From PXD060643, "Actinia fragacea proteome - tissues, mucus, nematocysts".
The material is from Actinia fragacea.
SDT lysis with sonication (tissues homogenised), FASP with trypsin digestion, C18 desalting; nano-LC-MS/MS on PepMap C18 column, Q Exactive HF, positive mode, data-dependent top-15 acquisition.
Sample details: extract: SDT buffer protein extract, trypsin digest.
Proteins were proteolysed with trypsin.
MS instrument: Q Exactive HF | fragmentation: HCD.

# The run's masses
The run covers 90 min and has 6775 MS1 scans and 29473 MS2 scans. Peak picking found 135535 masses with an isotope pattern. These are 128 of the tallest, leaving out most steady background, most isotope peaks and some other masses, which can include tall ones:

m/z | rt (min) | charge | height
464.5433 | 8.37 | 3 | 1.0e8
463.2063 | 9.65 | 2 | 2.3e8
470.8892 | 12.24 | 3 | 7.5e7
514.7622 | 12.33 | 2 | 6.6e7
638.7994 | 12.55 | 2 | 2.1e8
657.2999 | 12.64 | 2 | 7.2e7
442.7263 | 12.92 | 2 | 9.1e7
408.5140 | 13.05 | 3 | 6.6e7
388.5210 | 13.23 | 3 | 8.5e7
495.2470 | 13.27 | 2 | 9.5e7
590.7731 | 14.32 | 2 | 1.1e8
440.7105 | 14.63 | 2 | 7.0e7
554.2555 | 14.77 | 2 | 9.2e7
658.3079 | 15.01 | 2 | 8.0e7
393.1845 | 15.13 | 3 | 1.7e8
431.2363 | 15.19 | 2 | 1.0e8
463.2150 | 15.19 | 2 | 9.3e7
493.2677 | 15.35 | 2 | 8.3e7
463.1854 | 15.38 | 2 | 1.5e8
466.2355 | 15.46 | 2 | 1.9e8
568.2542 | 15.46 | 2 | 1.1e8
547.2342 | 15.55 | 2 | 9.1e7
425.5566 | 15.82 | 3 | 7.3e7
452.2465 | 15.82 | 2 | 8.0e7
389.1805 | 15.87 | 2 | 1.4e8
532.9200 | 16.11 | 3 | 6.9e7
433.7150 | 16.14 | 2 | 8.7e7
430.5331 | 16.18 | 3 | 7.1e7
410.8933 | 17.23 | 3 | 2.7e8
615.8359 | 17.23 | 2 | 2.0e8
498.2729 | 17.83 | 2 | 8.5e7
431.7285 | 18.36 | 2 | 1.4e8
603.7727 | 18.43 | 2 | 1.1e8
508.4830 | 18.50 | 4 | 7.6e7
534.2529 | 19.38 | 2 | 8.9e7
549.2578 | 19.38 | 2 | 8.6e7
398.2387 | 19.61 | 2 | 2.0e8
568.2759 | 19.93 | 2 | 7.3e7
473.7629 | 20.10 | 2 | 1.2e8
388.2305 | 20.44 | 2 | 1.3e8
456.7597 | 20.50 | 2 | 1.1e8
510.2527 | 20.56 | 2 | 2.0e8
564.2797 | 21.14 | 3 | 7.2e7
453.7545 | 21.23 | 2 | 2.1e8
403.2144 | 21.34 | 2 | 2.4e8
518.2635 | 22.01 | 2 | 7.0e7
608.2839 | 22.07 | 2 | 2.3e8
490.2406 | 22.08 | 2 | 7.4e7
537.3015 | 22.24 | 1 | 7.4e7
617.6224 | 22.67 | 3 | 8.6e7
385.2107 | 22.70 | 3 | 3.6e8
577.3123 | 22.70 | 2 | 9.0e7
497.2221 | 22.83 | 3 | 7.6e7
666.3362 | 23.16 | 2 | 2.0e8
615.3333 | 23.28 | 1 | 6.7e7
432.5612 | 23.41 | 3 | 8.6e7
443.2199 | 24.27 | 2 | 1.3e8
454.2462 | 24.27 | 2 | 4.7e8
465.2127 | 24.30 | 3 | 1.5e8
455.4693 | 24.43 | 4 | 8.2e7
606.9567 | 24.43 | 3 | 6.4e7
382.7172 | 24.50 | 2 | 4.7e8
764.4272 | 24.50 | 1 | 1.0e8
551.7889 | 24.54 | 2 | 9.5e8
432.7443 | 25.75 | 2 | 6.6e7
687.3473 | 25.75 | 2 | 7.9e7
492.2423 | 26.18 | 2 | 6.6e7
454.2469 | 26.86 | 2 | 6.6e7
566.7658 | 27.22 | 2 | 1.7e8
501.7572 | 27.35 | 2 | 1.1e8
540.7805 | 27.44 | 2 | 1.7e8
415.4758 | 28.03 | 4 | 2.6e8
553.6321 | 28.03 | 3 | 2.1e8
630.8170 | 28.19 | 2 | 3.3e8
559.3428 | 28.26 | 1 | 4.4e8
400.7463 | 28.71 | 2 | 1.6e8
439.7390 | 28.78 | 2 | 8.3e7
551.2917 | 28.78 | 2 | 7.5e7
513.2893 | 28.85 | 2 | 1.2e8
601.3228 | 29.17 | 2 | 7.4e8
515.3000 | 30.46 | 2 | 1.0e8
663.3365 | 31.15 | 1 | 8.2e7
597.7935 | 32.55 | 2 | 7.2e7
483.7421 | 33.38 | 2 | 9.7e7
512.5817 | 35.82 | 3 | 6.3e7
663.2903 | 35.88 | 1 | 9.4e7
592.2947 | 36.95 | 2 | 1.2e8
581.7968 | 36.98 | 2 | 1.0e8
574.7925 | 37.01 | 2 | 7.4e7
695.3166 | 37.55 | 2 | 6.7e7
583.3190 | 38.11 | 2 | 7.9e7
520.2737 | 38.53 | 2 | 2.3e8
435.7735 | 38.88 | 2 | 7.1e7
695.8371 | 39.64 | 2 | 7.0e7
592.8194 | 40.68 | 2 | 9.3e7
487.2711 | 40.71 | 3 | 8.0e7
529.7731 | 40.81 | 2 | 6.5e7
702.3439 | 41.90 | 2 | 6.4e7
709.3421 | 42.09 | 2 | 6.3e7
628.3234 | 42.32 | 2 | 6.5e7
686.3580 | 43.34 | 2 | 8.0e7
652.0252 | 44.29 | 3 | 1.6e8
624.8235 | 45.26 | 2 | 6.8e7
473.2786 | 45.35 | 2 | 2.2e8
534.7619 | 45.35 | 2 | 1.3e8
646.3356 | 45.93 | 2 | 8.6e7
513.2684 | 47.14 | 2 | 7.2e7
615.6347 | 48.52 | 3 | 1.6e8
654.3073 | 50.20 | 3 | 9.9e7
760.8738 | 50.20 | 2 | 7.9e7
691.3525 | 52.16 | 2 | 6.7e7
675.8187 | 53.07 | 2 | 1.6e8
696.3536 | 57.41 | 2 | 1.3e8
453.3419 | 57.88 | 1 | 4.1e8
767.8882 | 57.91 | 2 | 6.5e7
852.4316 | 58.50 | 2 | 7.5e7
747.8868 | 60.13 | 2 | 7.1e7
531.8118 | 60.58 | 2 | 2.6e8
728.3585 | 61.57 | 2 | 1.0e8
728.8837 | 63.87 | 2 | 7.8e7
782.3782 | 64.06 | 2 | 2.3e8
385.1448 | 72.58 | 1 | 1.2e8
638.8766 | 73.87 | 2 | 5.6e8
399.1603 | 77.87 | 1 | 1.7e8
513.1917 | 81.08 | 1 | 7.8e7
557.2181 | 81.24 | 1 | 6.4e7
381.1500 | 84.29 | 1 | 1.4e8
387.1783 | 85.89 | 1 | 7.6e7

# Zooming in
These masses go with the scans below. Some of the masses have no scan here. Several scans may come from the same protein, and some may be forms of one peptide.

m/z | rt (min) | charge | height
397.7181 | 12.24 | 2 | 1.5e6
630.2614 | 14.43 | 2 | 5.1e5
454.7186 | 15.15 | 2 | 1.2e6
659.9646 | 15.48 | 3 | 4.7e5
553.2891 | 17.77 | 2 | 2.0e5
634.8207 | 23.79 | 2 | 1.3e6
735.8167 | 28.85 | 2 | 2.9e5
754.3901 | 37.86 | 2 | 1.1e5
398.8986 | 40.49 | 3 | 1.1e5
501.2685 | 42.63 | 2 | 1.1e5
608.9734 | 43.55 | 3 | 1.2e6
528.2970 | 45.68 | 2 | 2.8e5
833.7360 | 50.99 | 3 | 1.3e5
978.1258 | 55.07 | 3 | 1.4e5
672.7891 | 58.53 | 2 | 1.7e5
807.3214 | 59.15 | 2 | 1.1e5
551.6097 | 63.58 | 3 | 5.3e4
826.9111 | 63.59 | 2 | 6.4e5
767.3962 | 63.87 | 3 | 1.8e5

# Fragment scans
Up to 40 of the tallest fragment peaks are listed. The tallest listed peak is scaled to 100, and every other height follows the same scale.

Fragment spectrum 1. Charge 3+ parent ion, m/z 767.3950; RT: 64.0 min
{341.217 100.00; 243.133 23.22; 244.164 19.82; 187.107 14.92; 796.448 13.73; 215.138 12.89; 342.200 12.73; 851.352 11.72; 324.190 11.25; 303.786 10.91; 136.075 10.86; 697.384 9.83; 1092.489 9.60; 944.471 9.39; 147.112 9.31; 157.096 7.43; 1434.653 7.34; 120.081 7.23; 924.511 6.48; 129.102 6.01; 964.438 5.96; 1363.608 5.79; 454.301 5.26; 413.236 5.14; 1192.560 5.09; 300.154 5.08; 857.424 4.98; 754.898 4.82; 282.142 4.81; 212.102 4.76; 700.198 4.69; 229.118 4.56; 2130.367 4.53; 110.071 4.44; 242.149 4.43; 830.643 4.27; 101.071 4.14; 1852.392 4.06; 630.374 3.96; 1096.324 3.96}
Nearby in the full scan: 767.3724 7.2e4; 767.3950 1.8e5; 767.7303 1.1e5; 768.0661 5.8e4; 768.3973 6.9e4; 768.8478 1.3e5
Best hit: ELVAPPSYGYGELQVGDAIPPK
Match probability: 0.99
Other possibilities: none close
Source protein: peptidylprolyl isomerase (LOC116307798, A0A6P8J857, Actinia tenebrosa)
Peak labels: 101.07 Q immonium, 129.10 y(1)-H2O, 136.08 Y immonium, 147.11 y(1), 157.10 internal VG, 215.14 a(2), 242.15 internal LQ, 243.13 b(2), 244.16 y(2), 282.14 internal PPS, 300.15 internal GEL, 324.19 b(3)-H2O, 341.22 y(3), 342.20 b(3), 413.24 b(4), 454.30 y(4), 697.38 y(7), 796.45 y(8), 924.51 y(9), 944.47 y(18)²⁺

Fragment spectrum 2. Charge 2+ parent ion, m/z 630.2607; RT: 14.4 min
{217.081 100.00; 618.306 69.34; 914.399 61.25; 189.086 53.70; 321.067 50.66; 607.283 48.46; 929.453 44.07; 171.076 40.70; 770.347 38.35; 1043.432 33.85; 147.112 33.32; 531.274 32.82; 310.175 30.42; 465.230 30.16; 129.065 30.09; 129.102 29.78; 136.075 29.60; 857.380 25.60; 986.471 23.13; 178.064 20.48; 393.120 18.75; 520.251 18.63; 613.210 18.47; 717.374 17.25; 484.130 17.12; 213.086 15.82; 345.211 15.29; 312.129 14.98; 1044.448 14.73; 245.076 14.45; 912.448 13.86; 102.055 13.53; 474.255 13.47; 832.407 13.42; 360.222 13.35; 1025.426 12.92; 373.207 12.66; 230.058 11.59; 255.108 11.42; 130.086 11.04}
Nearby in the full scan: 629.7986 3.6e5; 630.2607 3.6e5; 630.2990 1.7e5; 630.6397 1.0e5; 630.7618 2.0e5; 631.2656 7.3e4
Best hit: TDEGSYSC(+57.02)NVK
Match probability: 0.99
Other possibilities: none close
Source protein: a variant or close relative of receptor protein-tyrosine kinase (LOC116287949, A0A6P8H4Q2, Actinia tenebrosa)
Peak labels: 102.06 E immonium, 129.10 y(1)-H2O, 130.09 y(1)-NH3, 136.08 Y immonium, 147.11 y(1), 189.09 a(2), 217.08 b(2), 245.08 internal DE, 360.22 y(3), 520.25 y(4), 607.28 y(5), 770.35 y(6), 857.38 y(7), 914.40 y(8), 1025.43 y(9)-H2O, 1043.43 y(9)

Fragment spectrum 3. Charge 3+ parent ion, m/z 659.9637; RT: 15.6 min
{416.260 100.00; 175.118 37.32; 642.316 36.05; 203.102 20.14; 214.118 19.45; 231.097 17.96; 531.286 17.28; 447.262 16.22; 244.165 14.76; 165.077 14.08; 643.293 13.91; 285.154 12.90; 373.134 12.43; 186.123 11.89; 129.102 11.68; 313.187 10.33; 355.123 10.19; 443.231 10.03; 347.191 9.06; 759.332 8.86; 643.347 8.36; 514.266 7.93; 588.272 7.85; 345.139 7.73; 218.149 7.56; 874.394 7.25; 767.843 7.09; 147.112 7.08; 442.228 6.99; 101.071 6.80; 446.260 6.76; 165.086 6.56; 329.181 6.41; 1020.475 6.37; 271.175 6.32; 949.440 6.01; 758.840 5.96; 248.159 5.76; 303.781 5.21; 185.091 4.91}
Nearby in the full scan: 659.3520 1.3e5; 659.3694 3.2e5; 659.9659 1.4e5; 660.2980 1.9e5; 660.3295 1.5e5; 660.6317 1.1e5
Best hit: no confident match

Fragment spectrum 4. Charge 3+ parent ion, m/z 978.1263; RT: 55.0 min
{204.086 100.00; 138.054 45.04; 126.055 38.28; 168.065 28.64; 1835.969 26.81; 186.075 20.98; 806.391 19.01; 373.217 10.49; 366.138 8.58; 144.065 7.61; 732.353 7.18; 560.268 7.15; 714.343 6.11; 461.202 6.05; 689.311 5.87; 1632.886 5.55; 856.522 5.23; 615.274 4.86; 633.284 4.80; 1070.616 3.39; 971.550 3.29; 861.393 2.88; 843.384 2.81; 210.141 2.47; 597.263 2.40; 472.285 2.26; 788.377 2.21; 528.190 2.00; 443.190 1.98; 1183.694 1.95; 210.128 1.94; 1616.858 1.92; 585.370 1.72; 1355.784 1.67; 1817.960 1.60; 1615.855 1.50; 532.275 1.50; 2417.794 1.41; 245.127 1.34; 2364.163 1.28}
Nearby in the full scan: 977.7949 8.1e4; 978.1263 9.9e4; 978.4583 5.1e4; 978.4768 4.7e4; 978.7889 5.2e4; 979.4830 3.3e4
Best hit: YN(+1298.48)ATLVDGTLLVPTR at M+1
Match probability: 0.90
Other possibilities: none close
Source protein: peptidylprolyl isomerase (LOC116307798, A0A6P8J857, Actinia tenebrosa)
Peak labels: 138.05 oxonium HexNAc fragment, 144.07 oxonium HexNAc fragment, 168.07 oxonium HexNAc-2H2O, 186.08 oxonium HexNAc-H2O, 204.09 oxonium HexNAc, 366.14 oxonium HexHexNAc, 373.22 y(3), 472.29 y(4), 528.19 oxonium Hex2HexNAc, 585.37 y(5), 856.52 y(8), 971.55 y(9), 1070.62 y(10), 1183.69 y(11), 1355.78 y(13), 1632.89 Y0, 1835.97 Y1

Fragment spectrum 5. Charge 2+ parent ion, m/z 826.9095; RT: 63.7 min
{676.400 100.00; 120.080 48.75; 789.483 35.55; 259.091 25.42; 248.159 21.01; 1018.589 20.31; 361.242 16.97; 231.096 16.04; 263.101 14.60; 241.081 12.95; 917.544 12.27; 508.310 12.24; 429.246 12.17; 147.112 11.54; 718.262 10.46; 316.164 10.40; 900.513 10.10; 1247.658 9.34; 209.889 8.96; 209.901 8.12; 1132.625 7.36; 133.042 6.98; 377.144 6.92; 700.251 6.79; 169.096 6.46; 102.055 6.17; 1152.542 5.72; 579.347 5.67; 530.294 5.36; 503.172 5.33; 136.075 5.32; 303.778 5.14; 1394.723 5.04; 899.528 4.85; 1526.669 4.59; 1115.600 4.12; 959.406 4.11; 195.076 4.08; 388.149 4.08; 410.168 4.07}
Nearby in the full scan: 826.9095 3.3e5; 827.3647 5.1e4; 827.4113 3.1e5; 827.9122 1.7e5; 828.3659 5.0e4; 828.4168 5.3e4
Best hit: EEFDNTQLPAFLTK
Match probability: 0.99
Other possibilities: none close
Source protein: Uncharacterized protein LOC116290139 (LOC116290139, A0A6P8H980, Actinia tenebrosa)
Peak labels: 102.06 a(1), 120.08 F immonium, 147.11 y(1), 169.10 internal PA, 231.10 a(2), 241.08 b(2)-H2O, 248.16 y(2), 259.09 b(2), 263.10 internal FD, 316.16 internal PAF, 361.24 y(3), 377.14 internal FDN, 388.15 b(3)-H2O, 429.25 internal LPAF, 503.17 b(4)-H2O, 508.31 y(4), 530.29 internal PAFLT, 579.35 y(5), 676.40 y(6), 718.26 b(6)-H2O, 789.48 y(7), 899.53 y(8)-H2O, 900.51 y(8)-NH3, 917.54 y(8), 959.41 b(8)-H2O, 1018.59 y(9), 1115.60 y(10)-NH3, 1132.63 y(10), 1247.66 y(11), 1394.72 y(12)

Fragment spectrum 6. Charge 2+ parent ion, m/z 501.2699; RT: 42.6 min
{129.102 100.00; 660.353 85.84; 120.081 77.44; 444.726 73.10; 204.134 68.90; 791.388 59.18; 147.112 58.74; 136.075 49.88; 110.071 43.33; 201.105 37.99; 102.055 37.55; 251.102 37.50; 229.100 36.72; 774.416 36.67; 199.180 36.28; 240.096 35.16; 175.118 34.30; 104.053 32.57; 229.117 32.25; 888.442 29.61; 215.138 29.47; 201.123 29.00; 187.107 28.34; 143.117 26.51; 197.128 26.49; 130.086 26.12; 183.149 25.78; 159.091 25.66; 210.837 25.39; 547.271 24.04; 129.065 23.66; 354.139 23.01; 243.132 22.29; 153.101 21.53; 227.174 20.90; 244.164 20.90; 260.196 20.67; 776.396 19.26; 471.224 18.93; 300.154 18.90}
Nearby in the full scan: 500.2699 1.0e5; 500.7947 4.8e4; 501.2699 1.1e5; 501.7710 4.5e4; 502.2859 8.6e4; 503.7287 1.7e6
Best hit: LPMLEVDGK
Match probability: 0.99
Other possibilities: none close
Source protein: Uncharacterized protein LOC116290139 (LOC116290139, A0A6P8H980, Actinia tenebrosa)
Peak labels: 102.06 E immonium, 104.05 M immonium, 129.10 y(1)-H2O, 130.09 y(1)-NH3, 147.11 y(1), 183.15 a(2), 187.11 y(2)-NH3, 201.11 y(4)-NH3²⁺, 204.13 y(2), 444.73 y(8)²⁺, 471.22 internal PMLE, 547.27 y(5), 660.35 y(6), 791.39 y(7), 888.44 y(8)

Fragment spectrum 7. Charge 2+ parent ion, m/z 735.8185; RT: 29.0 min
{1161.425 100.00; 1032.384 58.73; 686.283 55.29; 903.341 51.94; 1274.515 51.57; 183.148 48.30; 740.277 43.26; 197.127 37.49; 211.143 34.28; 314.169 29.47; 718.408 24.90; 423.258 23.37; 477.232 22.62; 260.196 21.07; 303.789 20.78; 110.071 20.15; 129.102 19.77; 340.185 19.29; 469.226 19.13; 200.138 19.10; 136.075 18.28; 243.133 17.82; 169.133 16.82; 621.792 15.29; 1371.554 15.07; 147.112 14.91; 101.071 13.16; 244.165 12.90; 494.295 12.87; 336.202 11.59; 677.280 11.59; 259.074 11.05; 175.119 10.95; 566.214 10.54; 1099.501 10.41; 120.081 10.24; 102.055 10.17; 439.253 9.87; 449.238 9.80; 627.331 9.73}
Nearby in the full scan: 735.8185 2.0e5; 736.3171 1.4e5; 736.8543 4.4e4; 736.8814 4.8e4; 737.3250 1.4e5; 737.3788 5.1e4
Best hit: VPIEEYSSC(+57.02)AC(+57.02)R
Match probability: 0.99
Other possibilities: none close
Source protein: Uncharacterized protein LOC116288635 (LOC116288635, A0A6P8H4P1, Actinia tenebrosa)
Peak labels: 102.06 E immonium, 136.08 Y immonium, 169.13 a(2), 175.12 y(1), 183.15 internal PI-CO, 197.13 b(2), 211.14 internal PI, 243.13 internal IE, 340.19 internal PIE, 439.25 b(4), 469.23 internal PIEE, 566.21 y(4), 677.28 y(11)-H2O²⁺, 686.28 y(11)²⁺, 740.28 y(6), 903.34 y(7), 1032.38 y(8), 1161.43 y(9), 1274.52 y(10), 1371.55 y(11)

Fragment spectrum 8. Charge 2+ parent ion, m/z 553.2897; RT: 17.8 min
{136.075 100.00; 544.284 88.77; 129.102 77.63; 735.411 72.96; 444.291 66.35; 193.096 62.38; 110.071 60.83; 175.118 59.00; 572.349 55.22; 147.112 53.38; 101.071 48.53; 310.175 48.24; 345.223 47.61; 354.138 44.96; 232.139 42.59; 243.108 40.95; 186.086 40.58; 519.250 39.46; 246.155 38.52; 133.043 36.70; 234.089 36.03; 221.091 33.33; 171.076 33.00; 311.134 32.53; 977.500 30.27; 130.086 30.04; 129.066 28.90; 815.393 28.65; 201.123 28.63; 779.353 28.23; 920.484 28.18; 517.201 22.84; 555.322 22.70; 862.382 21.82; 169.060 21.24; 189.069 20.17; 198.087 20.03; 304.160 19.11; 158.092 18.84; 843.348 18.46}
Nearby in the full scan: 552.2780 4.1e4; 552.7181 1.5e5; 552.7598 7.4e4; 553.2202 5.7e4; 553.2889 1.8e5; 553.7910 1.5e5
Best hit: QGGQYQVVAR
Match probability: 0.99
Other possibilities: none close
Source protein: Hemicentin-2-like (LOC116307268, A0A6P8J0D6, Actinia tenebrosa)
Peak labels: 101.07 a(1), 136.08 Y immonium, 158.09 a(2), 169.06 b(2)-NH3, 175.12 y(1), 186.09 b(2), 243.11 b(3), 246.16 y(2), 345.22 y(3), 354.14 b(4)-NH3, 444.29 y(4), 517.20 b(5)-NH3, 519.25 internal QYQV, 544.28 precursor-H2O²⁺, 555.32 y(5)-NH3, 572.35 y(5), 735.41 y(6), 920.48 y(8)

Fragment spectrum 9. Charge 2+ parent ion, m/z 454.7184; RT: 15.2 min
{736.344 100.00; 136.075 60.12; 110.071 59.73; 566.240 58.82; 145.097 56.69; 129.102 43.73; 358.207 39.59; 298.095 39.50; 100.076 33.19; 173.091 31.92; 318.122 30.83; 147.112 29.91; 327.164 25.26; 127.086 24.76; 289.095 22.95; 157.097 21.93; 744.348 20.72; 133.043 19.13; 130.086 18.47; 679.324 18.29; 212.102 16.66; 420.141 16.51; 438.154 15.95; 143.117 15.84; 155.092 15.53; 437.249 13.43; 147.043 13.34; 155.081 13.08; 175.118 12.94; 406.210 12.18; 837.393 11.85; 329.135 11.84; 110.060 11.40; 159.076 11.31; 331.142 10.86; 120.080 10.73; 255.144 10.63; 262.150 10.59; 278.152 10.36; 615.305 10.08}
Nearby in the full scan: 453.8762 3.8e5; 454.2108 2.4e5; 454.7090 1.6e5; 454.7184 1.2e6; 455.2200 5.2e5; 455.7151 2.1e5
Best hit: ATGLC(+57.02)QMK
Match probability: 0.99
Other possibilities: none close
Source protein: Uncharacterized protein LOC116307022 (LOC116307022, A0A6P8J0N4, Actinia tenebrosa)
Peak labels: 129.10 y(1)-H2O, 130.09 y(1)-NH3, 133.04 C(cam) immonium, 145.10 a(2), 147.11 y(1), 155.08 b(2)-H2O, 173.09 b(2), 212.10 b(3)-H2O, 278.15 y(2), 331.14 internal GLC(+57.02), 406.21 y(3), 566.24 y(4), 679.32 y(5), 736.34 y(6), 837.39 y(7)

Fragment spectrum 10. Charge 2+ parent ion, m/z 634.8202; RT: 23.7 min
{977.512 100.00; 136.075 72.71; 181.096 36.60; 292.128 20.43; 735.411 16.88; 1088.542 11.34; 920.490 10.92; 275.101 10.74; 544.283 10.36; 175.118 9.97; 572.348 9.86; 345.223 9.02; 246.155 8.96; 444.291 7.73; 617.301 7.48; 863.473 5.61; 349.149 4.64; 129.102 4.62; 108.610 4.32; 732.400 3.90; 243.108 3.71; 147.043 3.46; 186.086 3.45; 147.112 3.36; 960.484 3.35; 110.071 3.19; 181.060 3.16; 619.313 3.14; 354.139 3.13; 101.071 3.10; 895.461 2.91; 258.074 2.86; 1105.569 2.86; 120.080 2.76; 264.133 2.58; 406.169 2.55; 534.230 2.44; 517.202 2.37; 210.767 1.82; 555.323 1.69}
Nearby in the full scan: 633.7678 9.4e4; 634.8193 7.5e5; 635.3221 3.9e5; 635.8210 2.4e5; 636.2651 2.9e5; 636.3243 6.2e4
Relative to scan 8, this peptide measures about 163.06 Da heavier. The peaks in common include scan 8's y(1), y(2), y(3), y(4), y(5), y(6) and y(8). Moved by the same mass: that scan's b(2) to 349.15 (b(3) here), b(3) to 406.17 (b(4) here).
Best hit: YQGGQYQVVAR
Match probability: 0.99
Other possibilities: none close
Source protein: Hemicentin-2-like (LOC116307268, A0A6P8J0D6, Actinia tenebrosa)
Peak labels: 101.07 Q immonium, 136.08 Y immonium, 175.12 y(1), 186.09 internal QG, 243.11 internal QGG, 246.16 y(2), 264.13 a(2), 275.10 b(2)-NH3, 292.13 b(2), 345.22 y(3), 349.15 b(3), 406.17 b(4), 444.29 y(4), 517.20 b(5)-NH3, 534.23 b(5), 555.32 y(5)-NH3, 572.35 y(5), 735.41 y(6), 863.47 y(7), 920.49 y(8), 960.48 y(9)-NH3, 977.51 y(9), 1088.54 y(10)-NH3, 1105.57 y(10)

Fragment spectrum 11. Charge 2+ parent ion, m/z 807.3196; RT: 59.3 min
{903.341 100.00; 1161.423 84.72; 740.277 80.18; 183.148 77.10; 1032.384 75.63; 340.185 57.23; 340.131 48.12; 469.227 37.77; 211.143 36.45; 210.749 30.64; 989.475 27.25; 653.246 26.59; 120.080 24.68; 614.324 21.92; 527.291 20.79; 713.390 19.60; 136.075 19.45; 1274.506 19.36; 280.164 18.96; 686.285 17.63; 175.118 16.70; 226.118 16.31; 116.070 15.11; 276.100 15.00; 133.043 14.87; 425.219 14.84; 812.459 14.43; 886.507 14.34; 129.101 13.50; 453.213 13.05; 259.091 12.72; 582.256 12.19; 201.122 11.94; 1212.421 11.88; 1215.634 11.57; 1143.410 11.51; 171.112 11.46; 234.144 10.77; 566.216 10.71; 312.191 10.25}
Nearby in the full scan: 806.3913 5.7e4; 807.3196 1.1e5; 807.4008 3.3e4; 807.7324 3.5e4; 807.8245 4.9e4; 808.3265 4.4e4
Relative to scan 7, the neutral mass is about 143.00 Da heavier. Shared peaks include that scan's y(1), y(4), y(6), y(7), y(8), y(9), y(10) and y(11)²⁺. Moved by the same mass: that scan's b(2) to 340.13 (b(3) here), b(4) to 582.26 (b(5) here).
Best hit: C(+39.99)VPIEEYSSC(+57.02)AC(+57.02)R
Match probability: 0.75
Other possibilities: none close
Source protein: Uncharacterized protein LOC116288635 (LOC116288635, A0A6P8H4P1, Actinia tenebrosa), if the peptide is right
Peak labels: 133.04 C(cam) immonium, 136.08 Y immonium, 175.12 y(1), 183.15 internal PI-CO, 211.14 internal PI, 259.09 internal EE, 340.13 b(3), 340.19 internal PIE, 425.22 a(4), 453.21 b(4), 469.23 internal PIEE, 566.22 y(4), 582.26 b(5), 653.25 y(5), 686.29 y(11)²⁺, 740.28 y(6), 903.34 y(7), 1032.38 y(8), 1143.41 y(9)-H2O, 1161.42 y(9), 1274.51 y(10)

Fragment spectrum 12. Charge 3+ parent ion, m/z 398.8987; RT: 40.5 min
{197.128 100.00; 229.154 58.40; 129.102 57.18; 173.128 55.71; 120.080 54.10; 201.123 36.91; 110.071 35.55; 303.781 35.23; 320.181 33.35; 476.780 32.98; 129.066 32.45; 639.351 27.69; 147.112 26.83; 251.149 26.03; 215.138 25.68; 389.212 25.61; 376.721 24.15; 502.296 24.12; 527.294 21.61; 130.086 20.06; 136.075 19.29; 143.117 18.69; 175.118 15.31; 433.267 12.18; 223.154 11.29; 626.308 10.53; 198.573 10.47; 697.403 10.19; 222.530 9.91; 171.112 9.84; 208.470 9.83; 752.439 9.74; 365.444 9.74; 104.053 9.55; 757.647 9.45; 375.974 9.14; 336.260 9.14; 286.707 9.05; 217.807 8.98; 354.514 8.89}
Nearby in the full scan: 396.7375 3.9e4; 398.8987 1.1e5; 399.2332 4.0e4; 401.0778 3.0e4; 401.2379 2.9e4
Best hit: EISLLHLGANK
Match probability: 0.99
Other possibilities: none close
Source protein: Probable serine/threonine-protein kinase samkC (LOC116293472, A0A6P8HVU1, Actinia tenebrosa)
Peak labels: 110.07 H immonium, 129.10 y(1)-H2O, 130.09 y(1)-NH3, 147.11 y(1), 215.14 a(2), 320.18 y(6)²⁺, 376.72 y(7)²⁺, 389.21 y(4), 433.27 y(8)²⁺, 476.78 y(9)²⁺, 502.30 y(5), 639.35 y(6), 752.44 y(7)

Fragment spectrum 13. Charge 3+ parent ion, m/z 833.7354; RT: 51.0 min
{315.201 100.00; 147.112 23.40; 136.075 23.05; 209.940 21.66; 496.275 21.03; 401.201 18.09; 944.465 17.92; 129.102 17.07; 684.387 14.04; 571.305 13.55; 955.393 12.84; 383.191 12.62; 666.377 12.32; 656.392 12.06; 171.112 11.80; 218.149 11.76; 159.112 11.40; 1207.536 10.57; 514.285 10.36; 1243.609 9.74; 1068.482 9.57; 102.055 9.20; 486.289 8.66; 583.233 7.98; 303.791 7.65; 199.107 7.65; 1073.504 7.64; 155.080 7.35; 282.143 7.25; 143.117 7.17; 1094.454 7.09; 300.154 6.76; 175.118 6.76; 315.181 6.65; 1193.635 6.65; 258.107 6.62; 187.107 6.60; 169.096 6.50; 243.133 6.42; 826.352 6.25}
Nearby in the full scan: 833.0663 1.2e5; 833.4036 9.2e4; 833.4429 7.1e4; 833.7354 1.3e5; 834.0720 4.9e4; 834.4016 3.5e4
Best hit: SVPTGPDDSGVEIGLESEQEGVPAK at M+2
Match probability: 0.90
Other possibilities: none close
Source protein: Ubiquitin carboxyl-terminal hydrolase (LOC116305570, A0A6P8IWA9, Actinia tenebrosa)
Peak labels: 102.06 E immonium, 129.10 y(1)-H2O, 147.11 y(1), 159.11 a(2), 169.10 b(2)-H2O, 187.11 b(2), 218.15 y(2), 282.14 internal EIG-H2O, 300.15 internal EIG, 315.20 y(3), 383.19 internal EGVP, 583.23 internal PTGPDD, 944.47 y(9), 1073.50 y(10), 1243.61 y(12)

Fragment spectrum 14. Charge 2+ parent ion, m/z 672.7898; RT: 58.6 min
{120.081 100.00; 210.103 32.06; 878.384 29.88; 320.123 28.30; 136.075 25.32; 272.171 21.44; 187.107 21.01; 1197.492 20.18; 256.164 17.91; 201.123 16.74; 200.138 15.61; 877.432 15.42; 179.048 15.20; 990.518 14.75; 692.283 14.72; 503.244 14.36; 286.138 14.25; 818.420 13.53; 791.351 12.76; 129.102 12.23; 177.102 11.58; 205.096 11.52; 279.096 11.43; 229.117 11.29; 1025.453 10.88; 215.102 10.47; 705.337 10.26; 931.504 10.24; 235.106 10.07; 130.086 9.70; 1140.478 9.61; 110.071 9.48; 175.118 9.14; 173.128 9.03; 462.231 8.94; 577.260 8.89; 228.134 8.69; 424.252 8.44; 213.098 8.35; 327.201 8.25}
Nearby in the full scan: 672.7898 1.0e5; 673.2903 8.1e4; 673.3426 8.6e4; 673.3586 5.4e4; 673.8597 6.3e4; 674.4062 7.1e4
Best hit: FGDFSVDDWEK
Match probability: 0.99
Other possibilities: none close
Source protein: Ubiquitin carboxyl-terminal hydrolase (LOC116305570, A0A6P8IWA9, Actinia tenebrosa)
Peak labels: 120.08 F immonium, 129.10 y(1)-H2O, 130.09 y(1)-NH3, 177.10 a(2), 187.11 internal SV, 205.10 b(2), 215.10 internal VD, 235.11 internal FS, 320.12 b(3), 462.23 y(3), 577.26 y(4), 692.28 y(5), 791.35 y(6), 878.38 y(7), 1025.45 y(8), 1140.48 y(9), 1197.49 y(10)

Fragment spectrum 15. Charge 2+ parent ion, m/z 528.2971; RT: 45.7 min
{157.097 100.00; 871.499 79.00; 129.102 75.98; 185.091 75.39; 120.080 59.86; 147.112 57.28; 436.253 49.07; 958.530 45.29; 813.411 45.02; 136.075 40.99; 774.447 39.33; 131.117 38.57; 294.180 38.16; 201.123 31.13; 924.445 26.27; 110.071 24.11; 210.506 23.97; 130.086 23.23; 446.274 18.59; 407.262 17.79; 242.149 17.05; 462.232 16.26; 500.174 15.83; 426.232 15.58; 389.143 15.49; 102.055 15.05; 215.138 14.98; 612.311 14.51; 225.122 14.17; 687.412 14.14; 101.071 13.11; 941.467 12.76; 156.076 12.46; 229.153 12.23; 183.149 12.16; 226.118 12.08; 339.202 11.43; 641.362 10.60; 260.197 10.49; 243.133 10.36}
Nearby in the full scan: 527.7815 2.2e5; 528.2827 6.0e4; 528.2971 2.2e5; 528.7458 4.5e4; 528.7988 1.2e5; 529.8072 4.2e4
Best hit: PSPSIQWLK
Match probability: 0.99
Other possibilities: none close
Source protein: receptor protein-tyrosine kinase (LOC116287949, A0A6P8H4Q2, Actinia tenebrosa)
Peak labels: 101.07 Q immonium, 129.10 y(1)-H2O, 130.09 y(1)-NH3, 147.11 y(1), 157.10 a(2), 185.09 b(2), 201.12 internal SI, 242.15 internal IQ, 260.20 y(2), 426.23 internal PSIQ, 436.25 y(7)²⁺, 446.27 y(3), 612.31 internal PSIQW, 687.41 y(5), 774.45 y(6), 871.50 y(7), 958.53 y(8)

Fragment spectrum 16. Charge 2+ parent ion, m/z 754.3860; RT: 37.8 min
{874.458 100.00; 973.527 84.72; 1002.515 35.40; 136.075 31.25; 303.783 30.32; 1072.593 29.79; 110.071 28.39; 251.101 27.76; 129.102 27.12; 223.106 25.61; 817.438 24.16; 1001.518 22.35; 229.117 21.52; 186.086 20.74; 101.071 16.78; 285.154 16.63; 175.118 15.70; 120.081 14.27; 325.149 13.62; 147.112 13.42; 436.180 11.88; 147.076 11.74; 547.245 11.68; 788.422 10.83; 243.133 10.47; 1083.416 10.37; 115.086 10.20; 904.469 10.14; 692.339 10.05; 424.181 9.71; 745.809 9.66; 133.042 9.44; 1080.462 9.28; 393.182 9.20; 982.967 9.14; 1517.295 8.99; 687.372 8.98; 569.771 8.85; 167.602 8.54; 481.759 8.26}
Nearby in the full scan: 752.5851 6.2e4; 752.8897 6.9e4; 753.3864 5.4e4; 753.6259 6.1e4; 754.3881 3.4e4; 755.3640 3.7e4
Best hit: SYGQVVGPITETTR
Match probability: 0.99
Other possibilities: none close
Source protein: Lamina-associated polypeptide 2-like isoform X1 (LOC116301086, A0A6P8IGT1, Actinia tenebrosa)
Peak labels: 101.07 Q immonium, 136.08 Y immonium, 175.12 y(1), 186.09 internal GQ, 223.11 a(2), 251.10 b(2), 285.15 internal GQV, 436.18 b(4), 817.44 y(7), 874.46 y(8), 973.53 y(9), 1002.52 b(10), 1072.59 y(10)

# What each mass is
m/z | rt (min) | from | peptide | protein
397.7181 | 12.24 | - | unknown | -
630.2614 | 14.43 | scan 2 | TDEGSYSC(+57.02)NVK | a variant or close relative of receptor protein-tyrosine kinase (A0A6P8H4Q2)
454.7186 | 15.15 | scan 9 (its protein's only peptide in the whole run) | ATGLC(+57.02)QMK | Uncharacterized protein LOC116307022 (A0A6P8J0N4) (rests on one peptide)
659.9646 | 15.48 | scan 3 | unknown | -
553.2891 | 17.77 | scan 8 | QGGQYQVVAR | Hemicentin-2-like (A0A6P8J0D6)
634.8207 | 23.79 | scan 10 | YQGGQYQVVAR | Hemicentin-2-like (A0A6P8J0D6)
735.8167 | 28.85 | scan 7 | VPIEEYSSC(+57.02)AC(+57.02)R | Uncharacterized protein LOC116288635 (A0A6P8H4P1)
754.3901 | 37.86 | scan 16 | SYGQVVGPITETTR | Lamina-associated polypeptide 2-like isoform X1 (A0A6P8IGT1)
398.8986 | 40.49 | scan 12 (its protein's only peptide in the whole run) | EISLLHLGANK | Probable serine/threonine-protein kinase samkC (A0A6P8HVU1) (rests on one peptide)
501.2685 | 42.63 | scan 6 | LPMLEVDGK | Uncharacterized protein LOC116290139 (A0A6P8H980)
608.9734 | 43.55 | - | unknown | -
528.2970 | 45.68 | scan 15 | PSPSIQWLK | receptor protein-tyrosine kinase (A0A6P8H4Q2)
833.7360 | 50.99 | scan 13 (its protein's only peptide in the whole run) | SVPTGPDDSGVEIGLESEQEGVPAK at M+2 | Ubiquitin carboxyl-terminal hydrolase (A0A6P8IWA9) (rests on one peptide)
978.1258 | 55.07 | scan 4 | YN(+1298.48)ATLVDGTLLVPTR at M+1 | peptidylprolyl isomerase (A0A6P8J857)
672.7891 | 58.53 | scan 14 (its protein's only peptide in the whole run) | FGDFSVDDWEK | Ubiquitin carboxyl-terminal hydrolase (A0A6P8IWA9) (rests on one peptide)
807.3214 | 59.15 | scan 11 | C(+39.99)VPIEEYSSC(+57.02)AC(+57.02)R (uncertain) | Uncharacterized protein LOC116288635 (A0A6P8H4P1), if the peptide is right
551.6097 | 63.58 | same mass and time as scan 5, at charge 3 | EEFDNTQLPAFLTK | Uncharacterized protein LOC116290139 (A0A6P8H980)
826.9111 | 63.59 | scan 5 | EEFDNTQLPAFLTK | Uncharacterized protein LOC116290139 (A0A6P8H980)
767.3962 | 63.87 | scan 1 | ELVAPPSYGYGELQVGDAIPPK | peptidylprolyl isomerase (A0A6P8J857)

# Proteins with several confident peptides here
- Scans 1 and 4: 2 peptides of peptidylprolyl isomerase (LOC116307798, A0A6P8J857, Actinia tenebrosa). These scans cover residues 61-75 and 104-125 of its 213 residues.
- Scans 2 and 15: 2 peptides of receptor protein-tyrosine kinase (LOC116287949, A0A6P8H4Q2, Actinia tenebrosa) or of its close relatives.
- Scans 5 and 6: 2 peptides of Uncharacterized protein LOC116290139 (LOC116290139, A0A6P8H980, Actinia tenebrosa). These scans cover residues 53-61 and 347-360 of its 430 residues.
- Scans 8 and 10: 2 peptides of Hemicentin-2-like (LOC116307268, A0A6P8J0D6, Actinia tenebrosa). These scans cover residues 609-619 of its 949 residues.
- Scans 13 and 14: 2 peptides of Ubiquitin carboxyl-terminal hydrolase (LOC116305570, A0A6P8IWA9, Actinia tenebrosa). These scans cover residues 10-20 and 66-90 of its 773 residues.